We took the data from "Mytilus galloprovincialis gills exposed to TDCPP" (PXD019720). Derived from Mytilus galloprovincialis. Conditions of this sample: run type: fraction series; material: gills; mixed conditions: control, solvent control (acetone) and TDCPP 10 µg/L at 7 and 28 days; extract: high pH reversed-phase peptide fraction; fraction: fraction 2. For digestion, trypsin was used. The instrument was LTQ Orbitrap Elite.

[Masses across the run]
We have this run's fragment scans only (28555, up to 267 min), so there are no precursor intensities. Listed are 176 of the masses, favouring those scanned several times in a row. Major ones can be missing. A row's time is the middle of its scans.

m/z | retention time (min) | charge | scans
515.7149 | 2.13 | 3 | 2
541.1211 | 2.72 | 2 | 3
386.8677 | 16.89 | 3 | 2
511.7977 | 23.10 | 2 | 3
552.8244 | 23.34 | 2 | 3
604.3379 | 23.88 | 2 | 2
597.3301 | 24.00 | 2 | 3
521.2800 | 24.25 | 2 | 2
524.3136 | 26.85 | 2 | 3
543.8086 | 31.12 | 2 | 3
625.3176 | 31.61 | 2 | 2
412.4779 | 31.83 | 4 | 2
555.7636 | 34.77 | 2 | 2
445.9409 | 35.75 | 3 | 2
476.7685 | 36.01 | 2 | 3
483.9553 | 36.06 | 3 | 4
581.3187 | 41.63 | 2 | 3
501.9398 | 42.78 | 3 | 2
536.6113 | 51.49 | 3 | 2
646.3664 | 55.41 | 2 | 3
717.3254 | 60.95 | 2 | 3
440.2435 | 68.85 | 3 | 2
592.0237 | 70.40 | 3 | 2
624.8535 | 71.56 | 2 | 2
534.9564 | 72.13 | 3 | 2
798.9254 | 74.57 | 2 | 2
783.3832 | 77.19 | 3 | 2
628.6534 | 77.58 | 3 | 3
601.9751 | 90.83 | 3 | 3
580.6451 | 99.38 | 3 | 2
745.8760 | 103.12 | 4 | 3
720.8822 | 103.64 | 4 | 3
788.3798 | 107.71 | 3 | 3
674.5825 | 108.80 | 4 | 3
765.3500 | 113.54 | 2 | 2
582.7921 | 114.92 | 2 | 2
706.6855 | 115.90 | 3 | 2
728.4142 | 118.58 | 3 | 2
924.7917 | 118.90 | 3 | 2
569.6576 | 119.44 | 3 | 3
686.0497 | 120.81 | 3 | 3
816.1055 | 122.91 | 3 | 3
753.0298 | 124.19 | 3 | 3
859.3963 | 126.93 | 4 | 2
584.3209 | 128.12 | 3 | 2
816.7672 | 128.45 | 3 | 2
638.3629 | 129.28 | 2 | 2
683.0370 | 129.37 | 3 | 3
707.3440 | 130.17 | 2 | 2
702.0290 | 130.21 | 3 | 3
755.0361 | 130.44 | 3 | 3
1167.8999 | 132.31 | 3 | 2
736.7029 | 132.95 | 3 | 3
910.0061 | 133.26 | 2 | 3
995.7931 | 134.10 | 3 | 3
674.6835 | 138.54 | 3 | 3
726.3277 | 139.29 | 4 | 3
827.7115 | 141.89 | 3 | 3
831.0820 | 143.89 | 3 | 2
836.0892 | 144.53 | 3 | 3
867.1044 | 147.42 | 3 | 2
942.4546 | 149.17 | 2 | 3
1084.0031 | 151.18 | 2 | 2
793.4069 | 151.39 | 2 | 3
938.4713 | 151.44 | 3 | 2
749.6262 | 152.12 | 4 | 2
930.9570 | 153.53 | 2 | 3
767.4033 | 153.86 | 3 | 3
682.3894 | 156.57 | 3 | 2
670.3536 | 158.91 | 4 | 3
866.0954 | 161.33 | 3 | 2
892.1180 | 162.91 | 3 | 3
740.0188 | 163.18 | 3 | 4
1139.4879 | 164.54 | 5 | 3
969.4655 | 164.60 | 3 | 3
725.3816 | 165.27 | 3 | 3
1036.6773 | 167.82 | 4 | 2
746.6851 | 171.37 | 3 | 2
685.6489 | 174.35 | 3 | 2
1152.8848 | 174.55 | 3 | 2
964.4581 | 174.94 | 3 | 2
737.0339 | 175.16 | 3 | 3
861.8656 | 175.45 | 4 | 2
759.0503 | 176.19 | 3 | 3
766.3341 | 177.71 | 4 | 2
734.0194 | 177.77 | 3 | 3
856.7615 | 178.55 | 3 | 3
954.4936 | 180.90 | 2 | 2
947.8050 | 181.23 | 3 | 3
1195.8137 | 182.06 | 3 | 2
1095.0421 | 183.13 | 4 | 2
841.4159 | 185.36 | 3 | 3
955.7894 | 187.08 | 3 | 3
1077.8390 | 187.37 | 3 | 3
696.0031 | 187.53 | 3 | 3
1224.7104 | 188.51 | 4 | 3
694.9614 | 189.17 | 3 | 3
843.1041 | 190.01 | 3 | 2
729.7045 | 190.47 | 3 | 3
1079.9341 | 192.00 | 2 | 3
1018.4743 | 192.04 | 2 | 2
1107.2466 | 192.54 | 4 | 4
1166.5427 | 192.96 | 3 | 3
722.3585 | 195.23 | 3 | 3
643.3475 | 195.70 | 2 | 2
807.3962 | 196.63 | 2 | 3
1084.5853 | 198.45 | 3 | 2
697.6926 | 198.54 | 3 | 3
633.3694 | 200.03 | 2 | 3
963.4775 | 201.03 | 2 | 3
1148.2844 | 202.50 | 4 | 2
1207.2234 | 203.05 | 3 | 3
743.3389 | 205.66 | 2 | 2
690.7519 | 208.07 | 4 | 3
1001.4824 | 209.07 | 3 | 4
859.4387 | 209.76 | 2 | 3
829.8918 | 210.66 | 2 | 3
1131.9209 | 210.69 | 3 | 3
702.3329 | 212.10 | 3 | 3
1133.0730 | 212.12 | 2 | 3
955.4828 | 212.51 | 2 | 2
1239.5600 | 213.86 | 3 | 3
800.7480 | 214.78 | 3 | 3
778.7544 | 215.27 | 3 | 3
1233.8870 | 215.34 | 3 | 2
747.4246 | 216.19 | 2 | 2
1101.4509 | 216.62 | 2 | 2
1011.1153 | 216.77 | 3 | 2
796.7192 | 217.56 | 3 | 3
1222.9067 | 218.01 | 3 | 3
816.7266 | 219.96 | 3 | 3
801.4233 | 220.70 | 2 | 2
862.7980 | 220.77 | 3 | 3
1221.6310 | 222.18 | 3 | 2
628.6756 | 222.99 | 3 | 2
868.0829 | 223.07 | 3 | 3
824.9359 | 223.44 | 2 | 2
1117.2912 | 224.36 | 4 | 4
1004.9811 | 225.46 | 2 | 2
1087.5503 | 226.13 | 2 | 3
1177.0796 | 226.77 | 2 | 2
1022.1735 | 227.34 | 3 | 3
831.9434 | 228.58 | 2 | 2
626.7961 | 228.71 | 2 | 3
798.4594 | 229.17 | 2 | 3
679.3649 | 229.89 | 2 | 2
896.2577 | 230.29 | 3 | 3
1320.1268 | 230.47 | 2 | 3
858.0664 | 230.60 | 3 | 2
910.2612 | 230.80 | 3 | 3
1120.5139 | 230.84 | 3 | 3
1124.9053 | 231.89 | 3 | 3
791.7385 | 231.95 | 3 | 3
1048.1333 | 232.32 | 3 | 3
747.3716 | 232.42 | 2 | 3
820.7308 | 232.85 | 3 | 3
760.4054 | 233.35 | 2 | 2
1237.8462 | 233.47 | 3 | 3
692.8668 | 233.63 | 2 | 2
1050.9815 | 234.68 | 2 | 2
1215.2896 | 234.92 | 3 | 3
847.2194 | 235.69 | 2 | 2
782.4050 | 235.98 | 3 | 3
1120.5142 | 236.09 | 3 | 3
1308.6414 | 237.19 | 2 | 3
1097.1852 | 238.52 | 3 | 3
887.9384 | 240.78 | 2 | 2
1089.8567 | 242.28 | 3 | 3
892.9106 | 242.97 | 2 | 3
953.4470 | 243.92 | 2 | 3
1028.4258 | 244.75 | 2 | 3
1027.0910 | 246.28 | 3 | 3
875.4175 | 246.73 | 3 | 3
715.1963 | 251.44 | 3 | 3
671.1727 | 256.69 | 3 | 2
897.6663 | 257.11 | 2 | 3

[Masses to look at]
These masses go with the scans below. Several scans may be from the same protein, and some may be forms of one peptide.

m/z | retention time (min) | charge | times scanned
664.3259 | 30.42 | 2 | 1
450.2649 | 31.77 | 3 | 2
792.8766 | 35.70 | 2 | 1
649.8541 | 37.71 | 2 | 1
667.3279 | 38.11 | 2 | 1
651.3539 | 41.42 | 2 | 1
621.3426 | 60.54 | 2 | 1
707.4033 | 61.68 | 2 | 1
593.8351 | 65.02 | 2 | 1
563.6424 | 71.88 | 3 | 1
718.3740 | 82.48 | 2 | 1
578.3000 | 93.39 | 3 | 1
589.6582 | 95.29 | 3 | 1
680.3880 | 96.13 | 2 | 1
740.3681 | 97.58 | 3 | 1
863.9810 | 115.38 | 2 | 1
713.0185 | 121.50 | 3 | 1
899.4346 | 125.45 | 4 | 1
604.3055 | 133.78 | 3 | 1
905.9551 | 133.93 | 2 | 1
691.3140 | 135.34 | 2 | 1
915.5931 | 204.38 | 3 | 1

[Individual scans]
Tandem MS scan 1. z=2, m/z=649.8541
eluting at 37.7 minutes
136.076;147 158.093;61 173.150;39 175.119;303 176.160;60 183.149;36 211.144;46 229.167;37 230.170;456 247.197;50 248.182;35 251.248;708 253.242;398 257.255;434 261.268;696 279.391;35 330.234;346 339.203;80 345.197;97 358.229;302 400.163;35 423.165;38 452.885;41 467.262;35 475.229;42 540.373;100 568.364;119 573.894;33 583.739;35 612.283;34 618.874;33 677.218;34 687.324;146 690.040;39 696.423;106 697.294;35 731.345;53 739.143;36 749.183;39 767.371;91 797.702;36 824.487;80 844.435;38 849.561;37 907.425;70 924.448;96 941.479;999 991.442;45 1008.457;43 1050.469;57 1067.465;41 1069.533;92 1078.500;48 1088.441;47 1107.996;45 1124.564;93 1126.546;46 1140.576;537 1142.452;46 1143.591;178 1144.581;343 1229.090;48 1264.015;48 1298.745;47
Match: (tmt)-QPLQQGQDR, probability 80%; alternatively none of these, probability 20%
Source protein: Heterogeneous nuclear ribonucleoprotein U-like protein 1 (MGAL_10B019749, A0A8B6CXJ9), if the peptide is right
Assignments: 158.093 = y1-NH3+, 175.119 = y1+, 230.170 = tag ion, 330.234 = a1+, 339.203 = int PLQ, 358.229 = b1+, 467.262 = int PLQQ, 475.229 = y4+, 540.373 = a3+, 568.364 = b3+, 696.423 = b4+, 731.345 = y6+, 824.487 = b5+, 844.435 = y7+, 924.448 = y8-NH3+, 941.479 = y8+

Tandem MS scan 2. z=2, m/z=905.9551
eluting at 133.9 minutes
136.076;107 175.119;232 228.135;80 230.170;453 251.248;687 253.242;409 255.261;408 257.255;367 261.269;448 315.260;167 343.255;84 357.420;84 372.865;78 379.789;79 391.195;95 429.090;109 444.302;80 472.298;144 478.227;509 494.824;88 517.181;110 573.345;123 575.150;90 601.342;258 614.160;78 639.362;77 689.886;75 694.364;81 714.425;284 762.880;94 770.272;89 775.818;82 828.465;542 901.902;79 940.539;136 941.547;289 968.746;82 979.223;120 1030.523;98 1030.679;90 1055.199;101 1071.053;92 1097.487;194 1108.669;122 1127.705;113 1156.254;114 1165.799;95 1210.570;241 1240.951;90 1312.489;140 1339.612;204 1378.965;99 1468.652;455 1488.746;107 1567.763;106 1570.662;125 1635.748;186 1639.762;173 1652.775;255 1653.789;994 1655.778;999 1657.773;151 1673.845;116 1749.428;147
Match: (tmt)-IEELNLYNDSSER, probability 99%
Source protein: Coiled-coil domain-containing protein 39 (MGAL_10B087466, A0A8B6DXB5)
Assignments: 136.076 = imm. Y, 175.119 = y1+, 230.170 = tag ion, 315.260 = a1+, 343.255 = b1+, 391.195 = y3+, 444.302 = a2+, 472.298 = b2+, 478.227 = y4+, 573.345 = a3+, 601.342 = b3+, 714.425 = b4+, 828.465 = b5+, 941.547 = b6+, 1097.487 = y9+, 1210.570 = y10+, 1339.612 = y11+, 1468.652 = y12+

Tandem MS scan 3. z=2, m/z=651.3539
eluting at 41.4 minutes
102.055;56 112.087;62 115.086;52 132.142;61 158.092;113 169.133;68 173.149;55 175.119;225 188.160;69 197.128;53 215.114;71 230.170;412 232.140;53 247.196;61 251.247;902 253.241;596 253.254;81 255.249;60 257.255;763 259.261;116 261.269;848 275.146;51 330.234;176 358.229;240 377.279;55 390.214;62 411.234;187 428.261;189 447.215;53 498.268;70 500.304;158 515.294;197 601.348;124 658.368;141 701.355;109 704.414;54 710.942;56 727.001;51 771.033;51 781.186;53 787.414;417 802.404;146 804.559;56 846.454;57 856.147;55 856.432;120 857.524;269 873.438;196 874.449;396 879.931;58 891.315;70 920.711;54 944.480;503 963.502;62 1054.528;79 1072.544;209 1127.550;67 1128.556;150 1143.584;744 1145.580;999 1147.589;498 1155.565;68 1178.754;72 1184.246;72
Match: (tmt)-QAATGESPVGR, probability 99%
Source protein: Cohesin complex subunit SA-1/2 (MGAL_10B055876, A0A8B6F8G9)
Assignments: 102.055 = imm. E, 112.087 = imm. R-NH3, 158.092 = y1-NH3+, 175.119 = y1+, 215.114 = y2-NH3+, 230.170 = tag ion, 232.140 = y2+, 330.234 = a1+, 358.229 = b1+, 411.234 = y4-NH3+, 428.261 = y4+, 498.268 = y5-NH3+, 500.304 = b3+, 515.294 = y5+, 601.348 = b4+, 658.368 = b5+, 701.355 = y7+, 787.414 = b6+, 802.404 = y8+, 846.454 = a7+, 856.432 = b7-H2O+, 873.438 = y9+, 874.449 = b7+, 944.480 = y10+

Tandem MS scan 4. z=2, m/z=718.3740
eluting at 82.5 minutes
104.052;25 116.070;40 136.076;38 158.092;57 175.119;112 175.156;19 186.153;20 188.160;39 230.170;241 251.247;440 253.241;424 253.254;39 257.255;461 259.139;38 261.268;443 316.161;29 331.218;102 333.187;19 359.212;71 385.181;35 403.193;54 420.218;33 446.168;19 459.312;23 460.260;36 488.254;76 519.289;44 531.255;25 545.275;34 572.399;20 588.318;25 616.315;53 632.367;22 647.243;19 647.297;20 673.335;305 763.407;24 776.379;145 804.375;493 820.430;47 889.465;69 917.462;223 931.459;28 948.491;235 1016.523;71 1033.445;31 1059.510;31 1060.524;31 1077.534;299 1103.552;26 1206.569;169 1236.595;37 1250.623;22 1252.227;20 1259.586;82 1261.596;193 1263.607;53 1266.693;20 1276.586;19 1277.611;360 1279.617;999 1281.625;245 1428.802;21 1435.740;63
Match: (tmt)-EDGAAMIVTGSR, probability 70%; alternatively none of these, probability 30%
Assignments: 104.052 = imm. M, 158.092 = y1-NH3+, 175.119 = y1+, 230.170 = tag ion, 331.218 = a1+, 359.212 = b1+, 403.193 = y4-NH3+, 420.218 = y4+, 519.289 = y5+, 531.255 = b3+, 632.367 = y6+, 673.335 = b5+, 763.407 = y7+, 776.379 = a6+, 804.375 = b6+, 889.465 = a7+, 917.462 = b7+, 1016.523 = b8+, 1059.510 = y11-H2O+, 1060.524 = y11-NH3+, 1077.534 = y11+, 1435.740 = precursor+

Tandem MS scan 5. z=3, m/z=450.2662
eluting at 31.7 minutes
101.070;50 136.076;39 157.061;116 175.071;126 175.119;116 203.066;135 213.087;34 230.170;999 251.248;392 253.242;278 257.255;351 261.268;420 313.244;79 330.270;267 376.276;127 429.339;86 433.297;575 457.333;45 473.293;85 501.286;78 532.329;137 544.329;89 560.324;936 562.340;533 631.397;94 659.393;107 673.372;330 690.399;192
Match: SDK(tmt)VQEGK(tmt), probability 99%
Source protein: Coatomer subunit gamma (MGAL_10B001934, A0A8B6BSR2)
Assignments: 101.070 = imm. Q, 175.071 = a2+, 203.066 = b2+, 230.170 = tag ion, 376.276 = y1+, 429.339 = int K(tmt)V-CO, 433.297 = y2+, 457.333 = int K(tmt)V, 473.293 = int DK(tmt), 532.329 = a3+, 544.329 = y3-H2O+, 560.324 = b3+, 562.340 = y3+, 631.397 = a4+, 659.393 = b4+, 673.372 = y4-NH3+, 690.399 = y4+

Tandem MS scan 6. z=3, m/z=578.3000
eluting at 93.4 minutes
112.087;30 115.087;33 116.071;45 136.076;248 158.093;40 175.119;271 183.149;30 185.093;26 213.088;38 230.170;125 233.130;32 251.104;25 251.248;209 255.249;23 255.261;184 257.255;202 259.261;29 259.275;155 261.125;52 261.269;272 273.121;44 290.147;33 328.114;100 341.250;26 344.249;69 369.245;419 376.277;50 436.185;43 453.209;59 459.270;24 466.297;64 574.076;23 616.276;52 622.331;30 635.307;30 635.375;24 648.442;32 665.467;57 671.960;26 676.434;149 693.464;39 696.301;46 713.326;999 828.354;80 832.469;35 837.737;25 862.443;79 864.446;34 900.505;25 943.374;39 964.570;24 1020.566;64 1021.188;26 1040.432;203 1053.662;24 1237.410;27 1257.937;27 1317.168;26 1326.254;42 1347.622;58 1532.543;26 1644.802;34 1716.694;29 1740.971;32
Match: (tmt)-RPPLPDDPYYDR, probability 99%
Source protein: RRM domain-containing protein (MGAL_10B020971, A0A8B6BZT7)
Assignments: 112.087 = imm. R-NH3, 136.076 = imm. Y, 158.093 = y1-NH3+, 175.119 = y1+, 185.093 = int PD-CO, 213.088 = int PD, 230.170 = tag ion, 233.130 = int PY-CO, 261.125 = int PY, 273.121 = y2-NH3+, 290.147 = y2+, 328.114 = int PDD, 436.185 = y3-NH3+, 453.209 = y3+, 466.297 = b2-NH3+, 616.276 = y4+, 635.307 = int PPLPDD, 665.467 = a4+, 676.434 = b4-NH3+, 693.464 = b4+, 696.301 = y5-NH3+, 713.326 = y5+, 828.354 = y6+, 943.374 = y7+, 1020.566 = b7+, 1040.432 = y8+, 1347.622 = y11+

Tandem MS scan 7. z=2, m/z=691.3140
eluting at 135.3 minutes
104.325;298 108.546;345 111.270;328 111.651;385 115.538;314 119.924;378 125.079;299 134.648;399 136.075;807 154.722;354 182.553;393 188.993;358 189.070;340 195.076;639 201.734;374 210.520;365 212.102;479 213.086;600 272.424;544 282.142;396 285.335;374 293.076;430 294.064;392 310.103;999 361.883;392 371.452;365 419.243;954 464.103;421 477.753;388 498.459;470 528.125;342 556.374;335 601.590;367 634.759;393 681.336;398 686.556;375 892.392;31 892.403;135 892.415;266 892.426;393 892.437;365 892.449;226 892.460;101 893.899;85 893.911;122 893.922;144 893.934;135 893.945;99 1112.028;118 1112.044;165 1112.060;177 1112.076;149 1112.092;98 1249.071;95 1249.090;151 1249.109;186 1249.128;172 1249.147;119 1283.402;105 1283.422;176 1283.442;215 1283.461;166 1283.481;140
Match: no reliable match

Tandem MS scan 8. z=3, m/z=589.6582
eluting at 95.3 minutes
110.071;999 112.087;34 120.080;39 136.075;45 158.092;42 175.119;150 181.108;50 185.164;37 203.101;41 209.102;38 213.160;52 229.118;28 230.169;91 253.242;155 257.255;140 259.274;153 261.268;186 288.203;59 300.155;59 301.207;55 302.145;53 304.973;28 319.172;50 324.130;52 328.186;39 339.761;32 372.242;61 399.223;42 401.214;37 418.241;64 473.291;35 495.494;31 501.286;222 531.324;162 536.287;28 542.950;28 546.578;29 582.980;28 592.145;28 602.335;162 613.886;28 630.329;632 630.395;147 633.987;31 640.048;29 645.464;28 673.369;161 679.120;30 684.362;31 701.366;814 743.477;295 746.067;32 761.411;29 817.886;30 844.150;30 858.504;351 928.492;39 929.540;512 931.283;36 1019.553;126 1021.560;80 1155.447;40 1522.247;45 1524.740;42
Match: (tmt)-AAEEAHADLVIVGSR, probability 99%
Source protein: UspA domain-containing protein (MGAL_10B083683, A0A8B6GGW1)
Assignments: 110.071 = imm. H, 112.087 = imm. R-NH3, 158.092 = y1-NH3+, 175.119 = y1+, 181.108 = int AH-CO, 185.164 = int LV-CO, 209.102 = int AH, 213.160 = int LV, 229.118 = int DL, 230.169 = tag ion, 300.155 = int ADL, 301.207 = b1+, 302.145 = y3-NH3+, 319.172 = y3+, 324.130 = int HAD, 328.186 = int DLV, 372.242 = b2+, 399.223 = int ADLV, 401.214 = y4-NH3+, 418.241 = y4+, 473.291 = a3+, 501.286 = b3+, 531.324 = y5+, 602.335 = a4+, 630.329 = b4+, 630.395 = y6+, 673.369 = a5+, 701.366 = b5+, 743.477 = y7+, 858.504 = y8+, 929.540 = y9+

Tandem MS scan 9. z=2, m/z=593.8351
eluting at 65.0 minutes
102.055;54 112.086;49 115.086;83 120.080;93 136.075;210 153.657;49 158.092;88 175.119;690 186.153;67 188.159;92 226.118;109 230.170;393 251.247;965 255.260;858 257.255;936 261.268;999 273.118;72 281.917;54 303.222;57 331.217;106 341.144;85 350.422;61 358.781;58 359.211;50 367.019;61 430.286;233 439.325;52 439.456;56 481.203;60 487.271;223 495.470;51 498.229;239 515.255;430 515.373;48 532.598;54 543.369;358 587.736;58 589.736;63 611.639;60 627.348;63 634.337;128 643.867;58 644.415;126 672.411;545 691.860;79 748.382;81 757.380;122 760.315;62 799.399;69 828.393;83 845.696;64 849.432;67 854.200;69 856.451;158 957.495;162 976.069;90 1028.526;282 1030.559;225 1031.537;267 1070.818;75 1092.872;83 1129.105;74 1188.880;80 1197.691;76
Match: (tmt)-TVLEPQDR, probability 60%; alternatively none of these, probability 40%
Source protein: Nuclear autoantigenic sperm protein (MGAL_10B092150, A0A8B6DVF7), if the peptide is right
Assignments: 102.055 = imm. E, 112.086 = imm. R-NH3, 158.092 = y1-NH3+, 175.119 = y1+, 230.170 = tag ion, 273.118 = y2-NH3+, 303.222 = a1+, 331.217 = b1+, 341.144 = int PQD, 430.286 = b2+, 498.229 = y4-NH3+, 515.255 = y4+, 515.373 = a3+, 543.369 = b3+, 644.415 = a4+, 672.411 = b4+, 757.380 = y6+, 856.451 = y7+

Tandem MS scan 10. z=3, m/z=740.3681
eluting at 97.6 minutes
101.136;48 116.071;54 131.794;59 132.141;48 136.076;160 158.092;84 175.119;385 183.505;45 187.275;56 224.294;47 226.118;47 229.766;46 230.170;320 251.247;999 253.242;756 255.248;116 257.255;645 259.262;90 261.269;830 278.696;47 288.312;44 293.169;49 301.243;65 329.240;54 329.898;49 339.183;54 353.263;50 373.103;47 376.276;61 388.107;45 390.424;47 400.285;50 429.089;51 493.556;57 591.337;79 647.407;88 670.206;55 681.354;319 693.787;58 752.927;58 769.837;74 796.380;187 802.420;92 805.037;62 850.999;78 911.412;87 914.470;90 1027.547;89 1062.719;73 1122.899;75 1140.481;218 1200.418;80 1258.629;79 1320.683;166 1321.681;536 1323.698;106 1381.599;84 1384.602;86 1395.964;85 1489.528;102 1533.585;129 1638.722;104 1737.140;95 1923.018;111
Match: (tmt)-VK(tmt)DYDNDDDLYTER, probability 99%
Source protein: G8 domain-containing protein (MGAL_10B015038, A0A8B6BGH7)
Assignments: 136.076 = imm. Y, 158.092 = y1-NH3+, 175.119 = y1+, 230.170 = tag ion, 301.243 = a1+, 329.240 = b1+, 681.354 = y5+, 796.380 = y6+, 911.412 = y7+, 1140.481 = y9+, 1533.585 = y12+

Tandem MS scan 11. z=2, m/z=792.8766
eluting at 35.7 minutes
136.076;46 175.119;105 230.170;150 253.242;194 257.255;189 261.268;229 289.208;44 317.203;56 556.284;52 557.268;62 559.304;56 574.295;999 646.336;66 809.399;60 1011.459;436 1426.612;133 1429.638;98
Match: (tmt)-SQGGSYSDPSSQR, probability 99%
Source protein: Uncharacterized protein (MGAL_10B006584, A0A8B6BZ76)
Assignments: 136.076 = imm. Y, 175.119 = y1+, 230.170 = tag ion, 289.208 = a1+, 317.203 = b1+, 556.284 = y5-H2O+, 557.268 = y5-NH3+, 559.304 = b4+, 574.295 = y5+, 646.336 = b5+, 809.399 = b6+, 1011.459 = b8+

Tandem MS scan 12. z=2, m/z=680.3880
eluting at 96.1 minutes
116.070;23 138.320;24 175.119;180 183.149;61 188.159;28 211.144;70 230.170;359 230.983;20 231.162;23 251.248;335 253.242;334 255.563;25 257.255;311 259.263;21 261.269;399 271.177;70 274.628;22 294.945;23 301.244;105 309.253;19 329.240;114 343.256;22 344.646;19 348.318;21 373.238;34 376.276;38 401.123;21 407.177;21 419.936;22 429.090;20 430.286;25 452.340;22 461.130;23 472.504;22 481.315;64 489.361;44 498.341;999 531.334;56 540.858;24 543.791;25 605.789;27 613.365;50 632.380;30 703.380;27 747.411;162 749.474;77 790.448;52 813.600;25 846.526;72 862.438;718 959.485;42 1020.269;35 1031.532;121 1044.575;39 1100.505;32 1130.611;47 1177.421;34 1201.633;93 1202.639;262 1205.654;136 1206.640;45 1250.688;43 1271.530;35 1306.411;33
Match: (tmt)-VTTTDDPIIR, probability 99%
Source protein: Eukaryotic translation initiation factor 3 subunit D (MGAL_10B036759, A0A8B6EC57)
Assignments: 175.119 = y1+, 183.149 = int PI-CO, 211.144 = int PI, 230.170 = tag ion, 271.177 = y2-NH3+, 301.244 = a1+, 329.240 = b1+, 430.286 = b2+, 481.315 = y4-NH3+, 498.341 = y4+, 531.334 = b3+, 613.365 = y5+, 632.380 = b4+, 747.411 = b5+, 862.438 = b6+, 959.485 = b7+, 1031.532 = y9+

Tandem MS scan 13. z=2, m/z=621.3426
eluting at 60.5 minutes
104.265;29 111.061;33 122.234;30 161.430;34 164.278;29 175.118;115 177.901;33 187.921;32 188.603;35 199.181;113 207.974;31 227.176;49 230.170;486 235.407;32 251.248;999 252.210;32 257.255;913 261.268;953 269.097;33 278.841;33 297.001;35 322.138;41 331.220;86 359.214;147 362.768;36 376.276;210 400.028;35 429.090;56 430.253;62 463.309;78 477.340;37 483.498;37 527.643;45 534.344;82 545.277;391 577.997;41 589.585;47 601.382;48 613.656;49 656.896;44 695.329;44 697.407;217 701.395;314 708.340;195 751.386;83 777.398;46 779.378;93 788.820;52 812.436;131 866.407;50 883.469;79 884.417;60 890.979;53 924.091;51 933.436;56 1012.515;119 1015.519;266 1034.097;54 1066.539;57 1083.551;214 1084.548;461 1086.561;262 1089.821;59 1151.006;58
Match: (tmt)-EADYASK(tmt), probability 98%
Source protein: CDK5 regulatory subunit-associated protein 3 (MGAL_10B062209, A0A8B6FUI6)
Assignments: 230.170 = tag ion, 322.138 = int YAS, 331.220 = a1+, 359.214 = b1+, 376.276 = y1+, 430.253 = b2+, 463.309 = y2+, 534.344 = y3+, 545.277 = b3+, 697.407 = y4+, 708.340 = b4+, 751.386 = a5+, 779.378 = b5+, 812.436 = y5+, 866.407 = b6+, 883.469 = y6+

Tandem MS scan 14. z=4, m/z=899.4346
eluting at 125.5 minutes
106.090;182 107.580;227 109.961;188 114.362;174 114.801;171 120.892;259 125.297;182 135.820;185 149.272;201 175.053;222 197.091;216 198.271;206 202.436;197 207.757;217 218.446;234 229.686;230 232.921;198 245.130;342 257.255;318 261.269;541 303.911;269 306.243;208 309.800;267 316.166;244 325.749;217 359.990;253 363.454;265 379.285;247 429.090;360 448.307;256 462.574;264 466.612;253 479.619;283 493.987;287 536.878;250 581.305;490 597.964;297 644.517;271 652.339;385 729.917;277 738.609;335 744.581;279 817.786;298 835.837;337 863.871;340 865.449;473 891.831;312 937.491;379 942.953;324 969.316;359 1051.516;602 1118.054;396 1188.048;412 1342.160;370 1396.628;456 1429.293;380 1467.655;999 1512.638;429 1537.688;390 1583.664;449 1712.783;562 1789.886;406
Match: (tmt)-QGEEK(tmt)HEFDNPNPFATDEDANVASVGYR, probability 60%; alternatively none of these, probability 40%
Source protein: Eukaryotic translation initiation factor 3 subunit D (MGAL_10B036759, A0A8B6EC57), if the peptide is right
Assignments: 581.305 = y5+, 652.339 = y6+, 865.449 = y8+, 1051.516 = y10+, 1396.628 = y13+, 1467.655 = y14+

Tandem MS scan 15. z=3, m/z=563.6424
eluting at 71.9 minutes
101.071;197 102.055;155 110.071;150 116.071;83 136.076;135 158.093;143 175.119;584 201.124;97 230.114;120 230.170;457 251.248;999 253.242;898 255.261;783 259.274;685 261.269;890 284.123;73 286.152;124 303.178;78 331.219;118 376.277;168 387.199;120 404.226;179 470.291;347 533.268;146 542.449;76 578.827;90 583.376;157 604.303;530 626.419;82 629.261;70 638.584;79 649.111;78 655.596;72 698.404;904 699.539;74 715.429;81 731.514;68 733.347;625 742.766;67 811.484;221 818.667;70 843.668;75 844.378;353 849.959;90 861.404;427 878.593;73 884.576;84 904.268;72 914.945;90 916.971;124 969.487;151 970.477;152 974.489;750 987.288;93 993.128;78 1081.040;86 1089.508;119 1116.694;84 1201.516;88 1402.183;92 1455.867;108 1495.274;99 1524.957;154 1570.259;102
Match: (tmt)-TRIDLQEAETQR, probability 99%
Source protein: Coiled-coil domain-containing protein 39 (MGAL_10B087466, A0A8B6DXB5)
Assignments: 101.071 = imm. Q, 102.055 = imm. E, 158.093 = y1-NH3+, 175.119 = y1+, 230.114 = int TQ, 230.170 = tag ion, 286.152 = y2-NH3+, 303.178 = y2+, 331.219 = b1+, 387.199 = y3-NH3+, 404.226 = y3+, 470.291 = b2-NH3+, 533.268 = y4+, 578.827 = b8++, 583.376 = b3-NH3+, 604.303 = y5+, 698.404 = b4-NH3+, 715.429 = b4+, 733.347 = y6+, 811.484 = b5-NH3+, 844.378 = y7-NH3+, 861.404 = y7+, 974.489 = y8+, 1089.508 = y9+

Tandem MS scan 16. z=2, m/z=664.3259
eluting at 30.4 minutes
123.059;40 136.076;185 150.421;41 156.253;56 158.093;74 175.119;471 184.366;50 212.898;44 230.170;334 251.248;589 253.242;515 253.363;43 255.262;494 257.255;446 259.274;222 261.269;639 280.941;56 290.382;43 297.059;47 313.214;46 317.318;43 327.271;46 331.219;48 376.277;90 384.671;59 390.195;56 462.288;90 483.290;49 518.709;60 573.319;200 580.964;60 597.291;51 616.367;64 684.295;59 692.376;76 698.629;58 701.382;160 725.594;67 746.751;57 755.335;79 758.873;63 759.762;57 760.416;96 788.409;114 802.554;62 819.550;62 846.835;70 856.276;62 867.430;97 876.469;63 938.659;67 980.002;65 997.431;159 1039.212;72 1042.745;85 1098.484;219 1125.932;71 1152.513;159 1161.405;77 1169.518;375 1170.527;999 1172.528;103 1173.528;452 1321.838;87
Match: (tmt)-TNQAGSYSDR, probability 99%
Source protein: Uncharacterized protein (MGAL_10B006584, A0A8B6BZ76)
Assignments: 136.076 = imm. Y, 158.093 = y1-NH3+, 175.119 = y1+, 230.170 = tag ion, 331.219 = b1+, 573.319 = b3+, 684.295 = y6+, 701.382 = b5+, 755.335 = y7+, 760.416 = a6+, 788.409 = b6+, 997.431 = y9+

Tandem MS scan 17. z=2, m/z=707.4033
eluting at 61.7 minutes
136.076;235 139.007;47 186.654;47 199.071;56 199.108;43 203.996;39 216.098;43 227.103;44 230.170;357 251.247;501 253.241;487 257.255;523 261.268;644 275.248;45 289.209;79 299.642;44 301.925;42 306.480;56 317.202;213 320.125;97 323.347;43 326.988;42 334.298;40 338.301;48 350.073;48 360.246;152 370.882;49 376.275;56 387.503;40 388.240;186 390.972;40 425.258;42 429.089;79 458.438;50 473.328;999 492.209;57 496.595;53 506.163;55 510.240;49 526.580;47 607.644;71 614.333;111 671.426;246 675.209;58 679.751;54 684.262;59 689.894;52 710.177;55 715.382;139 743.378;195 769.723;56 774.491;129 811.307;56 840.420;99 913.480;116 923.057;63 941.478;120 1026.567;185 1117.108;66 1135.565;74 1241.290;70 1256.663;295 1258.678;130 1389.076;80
Match: (tmt)-SAPEEPTPK(tmt), probability 99%
Source protein: Titin (MGAL_10B059352, A0A8B6G036)
Assignments: 230.170 = tag ion, 289.209 = a1+, 317.202 = b1+, 360.246 = a2+, 376.275 = y1+, 388.240 = b2+, 473.328 = y2+, 614.333 = b4+, 671.426 = y4+, 715.382 = a5+, 743.378 = b5+, 913.480 = a7+, 941.478 = b7+, 1026.567 = y7+

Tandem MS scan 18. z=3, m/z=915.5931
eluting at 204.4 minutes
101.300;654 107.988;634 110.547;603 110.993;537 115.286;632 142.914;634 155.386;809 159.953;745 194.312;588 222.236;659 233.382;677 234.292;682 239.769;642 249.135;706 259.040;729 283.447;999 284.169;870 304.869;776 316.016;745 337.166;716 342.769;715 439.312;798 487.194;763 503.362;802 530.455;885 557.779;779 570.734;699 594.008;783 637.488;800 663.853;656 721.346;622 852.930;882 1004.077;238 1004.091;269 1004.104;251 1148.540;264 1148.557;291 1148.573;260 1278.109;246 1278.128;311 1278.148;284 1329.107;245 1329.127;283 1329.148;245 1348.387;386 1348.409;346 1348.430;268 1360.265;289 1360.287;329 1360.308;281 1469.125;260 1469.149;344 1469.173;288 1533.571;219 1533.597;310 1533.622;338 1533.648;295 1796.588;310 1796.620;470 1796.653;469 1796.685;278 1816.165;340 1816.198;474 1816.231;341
Match: unassigned

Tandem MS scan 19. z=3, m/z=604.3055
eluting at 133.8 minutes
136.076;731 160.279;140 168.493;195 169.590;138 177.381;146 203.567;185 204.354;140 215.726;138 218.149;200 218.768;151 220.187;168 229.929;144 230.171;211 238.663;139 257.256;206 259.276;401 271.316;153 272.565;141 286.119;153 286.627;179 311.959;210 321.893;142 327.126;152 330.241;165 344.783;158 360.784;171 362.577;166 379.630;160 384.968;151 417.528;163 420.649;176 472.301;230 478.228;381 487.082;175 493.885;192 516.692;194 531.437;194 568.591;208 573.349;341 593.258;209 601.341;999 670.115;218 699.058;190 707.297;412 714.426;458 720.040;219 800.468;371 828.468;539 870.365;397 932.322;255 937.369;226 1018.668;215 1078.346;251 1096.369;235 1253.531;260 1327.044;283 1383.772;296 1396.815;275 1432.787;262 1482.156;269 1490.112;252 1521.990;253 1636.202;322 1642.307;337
Same neutral mass as scan 2, at another charge and at about the same time. Shared peaks include scan 2's b2+, b3+, b4+, b5+ and y4+.
Match: (tmt)-IEELNLYNDSSER, probability 99%
Source protein: Coiled-coil domain-containing protein 39 (MGAL_10B087466, A0A8B6DXB5)
Assignments: 136.076 = imm. Y, 230.171 = tag ion, 472.301 = b2+, 478.228 = y4+, 573.349 = a3+, 593.258 = y5+, 601.341 = b3+, 707.297 = y6+, 714.426 = b4+, 828.468 = b5+, 870.365 = y7+

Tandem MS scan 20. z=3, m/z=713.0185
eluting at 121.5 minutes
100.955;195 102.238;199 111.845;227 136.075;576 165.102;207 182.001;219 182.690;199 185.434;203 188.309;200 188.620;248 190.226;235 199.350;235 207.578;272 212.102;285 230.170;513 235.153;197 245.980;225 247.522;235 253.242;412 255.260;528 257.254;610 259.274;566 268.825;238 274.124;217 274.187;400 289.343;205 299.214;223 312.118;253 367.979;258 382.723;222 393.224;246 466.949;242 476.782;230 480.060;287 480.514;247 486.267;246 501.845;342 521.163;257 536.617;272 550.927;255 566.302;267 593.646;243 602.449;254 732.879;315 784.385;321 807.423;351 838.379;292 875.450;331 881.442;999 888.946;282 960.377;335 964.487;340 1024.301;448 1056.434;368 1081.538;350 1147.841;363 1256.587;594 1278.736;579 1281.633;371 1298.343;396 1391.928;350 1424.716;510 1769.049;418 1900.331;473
Match: (tmt)-GFTGVDSAYEPPSNPDVR, probability 90%
Source protein: 3'-phosphoadenosine 5'-phosphosulfate synthase (MGAL_10B045883, A0A8B6E9E5)
Assignments: 136.075 = imm. Y, 230.170 = tag ion, 274.187 = y2+, 486.267 = y4+, 784.385 = y7+, 875.450 = b7-H2O+, 881.442 = y8+, 964.487 = b8+, 1256.587 = b10+

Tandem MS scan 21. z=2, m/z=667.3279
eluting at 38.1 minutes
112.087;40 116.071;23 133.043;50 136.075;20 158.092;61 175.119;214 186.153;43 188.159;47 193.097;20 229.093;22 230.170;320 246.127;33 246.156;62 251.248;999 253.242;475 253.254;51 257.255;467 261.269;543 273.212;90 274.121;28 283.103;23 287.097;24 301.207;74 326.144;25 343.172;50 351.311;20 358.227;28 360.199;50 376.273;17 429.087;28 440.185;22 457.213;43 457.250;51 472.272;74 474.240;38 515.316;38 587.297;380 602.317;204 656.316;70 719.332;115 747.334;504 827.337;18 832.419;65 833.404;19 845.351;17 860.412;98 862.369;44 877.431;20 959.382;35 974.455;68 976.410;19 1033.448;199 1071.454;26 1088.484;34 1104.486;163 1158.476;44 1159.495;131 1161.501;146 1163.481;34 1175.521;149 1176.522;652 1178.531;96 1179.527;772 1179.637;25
Match: (tmt)-AGNDC(cam)LNNAR, probability 99%
Source protein: G8 domain-containing protein (MGAL_10B015038, A0A8B6BGH7)
Assignments: 112.087 = imm. R-NH3, 133.043 = imm. C(cam), 158.092 = y1-NH3+, 175.119 = y1+, 230.170 = tag ion, 246.156 = y2+, 273.212 = a1+, 287.097 = int GND, 301.207 = b1+, 343.172 = y3-NH3+, 358.227 = b2+, 360.199 = y3+, 457.213 = y4-NH3+, 472.272 = b3+, 474.240 = y4+, 587.297 = b4+, 719.332 = a5+, 747.334 = b5+, 832.419 = a6+, 845.351 = y7-NH3+, 860.412 = b6+, 974.455 = b7+, 1033.448 = y9+

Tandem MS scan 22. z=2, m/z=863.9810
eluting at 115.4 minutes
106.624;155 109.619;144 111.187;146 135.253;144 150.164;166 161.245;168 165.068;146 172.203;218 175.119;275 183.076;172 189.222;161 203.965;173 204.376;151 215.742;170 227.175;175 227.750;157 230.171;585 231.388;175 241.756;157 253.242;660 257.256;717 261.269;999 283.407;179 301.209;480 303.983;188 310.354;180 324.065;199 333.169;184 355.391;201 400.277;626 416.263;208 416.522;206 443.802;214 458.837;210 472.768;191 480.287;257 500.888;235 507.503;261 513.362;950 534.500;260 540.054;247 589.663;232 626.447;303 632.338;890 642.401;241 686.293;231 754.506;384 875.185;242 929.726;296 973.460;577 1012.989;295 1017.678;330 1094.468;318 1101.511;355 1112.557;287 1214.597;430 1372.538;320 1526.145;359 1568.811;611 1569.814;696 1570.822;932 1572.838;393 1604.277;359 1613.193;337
Match: (tmt)-AVIIQPEDSELQR, probability 99%
Source protein: Heterogeneous nuclear ribonucleoprotein U-like protein 1 (MGAL_10B019749, A0A8B6CXJ9)
Assignments: 175.119 = y1+, 230.171 = tag ion, 301.209 = b1+, 400.277 = b2+, 416.263 = y3+, 513.362 = b3+, 626.447 = b4+, 632.338 = y5+, 754.506 = b5+, 973.460 = y8+, 1101.511 = y9+, 1214.597 = y10+

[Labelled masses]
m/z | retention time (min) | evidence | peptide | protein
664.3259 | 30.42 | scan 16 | (tmt)-TNQAGSYSDR | Uncharacterized protein (A0A8B6BZ76)
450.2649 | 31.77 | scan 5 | SDK(tmt)VQEGK(tmt) | Coatomer subunit gamma (A0A8B6BSR2)
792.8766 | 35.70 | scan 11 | (tmt)-SQGGSYSDPSSQR | Uncharacterized protein (A0A8B6BZ76)
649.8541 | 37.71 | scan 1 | (tmt)-QPLQQGQDR (uncertain) | Heterogeneous nuclear ribonucleoprotein U-like protein 1 (A0A8B6CXJ9), if the peptide is right
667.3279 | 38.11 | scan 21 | (tmt)-AGNDC(cam)LNNAR | G8 domain-containing protein (A0A8B6BGH7)
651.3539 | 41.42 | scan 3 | (tmt)-QAATGESPVGR | Cohesin complex subunit SA-1/2 (A0A8B6F8G9)
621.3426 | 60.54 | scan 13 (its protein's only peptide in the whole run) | (tmt)-EADYASK(tmt) | CDK5 regulatory subunit-associated protein 3 (A0A8B6FUI6) (rests on one peptide)
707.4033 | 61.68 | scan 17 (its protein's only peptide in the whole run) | (tmt)-SAPEEPTPK(tmt) | Titin (A0A8B6G036) (rests on one peptide)
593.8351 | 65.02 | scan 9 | (tmt)-TVLEPQDR (uncertain) | Nuclear autoantigenic sperm protein (A0A8B6DVF7), if the peptide is right
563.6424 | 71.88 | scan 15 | (tmt)-TRIDLQEAETQR | Coiled-coil domain-containing protein 39 (A0A8B6DXB5)
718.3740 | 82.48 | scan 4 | (tmt)-EDGAAMIVTGSR (uncertain) | -
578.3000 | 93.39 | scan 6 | (tmt)-RPPLPDDPYYDR | RRM domain-containing protein (A0A8B6BZT7)
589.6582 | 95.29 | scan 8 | (tmt)-AAEEAHADLVIVGSR | UspA domain-containing protein (A0A8B6GGW1)
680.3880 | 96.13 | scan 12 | (tmt)-VTTTDDPIIR | Eukaryotic translation initiation factor 3 subunit D (A0A8B6EC57)
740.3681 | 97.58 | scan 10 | (tmt)-VK(tmt)DYDNDDDLYTER | G8 domain-containing protein (A0A8B6BGH7)
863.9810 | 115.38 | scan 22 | (tmt)-AVIIQPEDSELQR | Heterogeneous nuclear ribonucleoprotein U-like protein 1 (A0A8B6CXJ9)
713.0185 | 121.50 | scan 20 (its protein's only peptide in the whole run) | (tmt)-GFTGVDSAYEPPSNPDVR | 3'-phosphoadenosine 5'-phosphosulfate synthase (A0A8B6E9E5) (rests on one peptide)
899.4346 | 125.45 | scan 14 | (tmt)-QGEEK(tmt)HEFDNPNPFATDEDANVASVGYR (uncertain) | Eukaryotic translation initiation factor 3 subunit D (A0A8B6EC57), if the peptide is right
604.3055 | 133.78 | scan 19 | (tmt)-IEELNLYNDSSER | Coiled-coil domain-containing protein 39 (A0A8B6DXB5)
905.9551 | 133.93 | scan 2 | (tmt)-IEELNLYNDSSER | Coiled-coil domain-containing protein 39 (A0A8B6DXB5)
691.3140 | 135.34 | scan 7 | unknown | -
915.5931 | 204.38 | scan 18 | unknown | -

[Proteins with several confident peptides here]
- Scans 2, 15 and 19: 2 peptides of Coiled-coil domain-containing protein 39 (MGAL_10B087466, A0A8B6DXB5). These scans cover residues 296-307 and 536-548 of its 1282 residues.
- Scans 10 and 21: 2 peptides of G8 domain-containing protein (MGAL_10B015038, A0A8B6BGH7). These scans cover residues 801-814 and 1033-1042 of its 1107 residues.
- Scans 11 and 16: 2 peptides of Uncharacterized protein (MGAL_10B006584, A0A8B6BZ76). These scans cover residues 692-704 and 744-753 of its 1283 residues.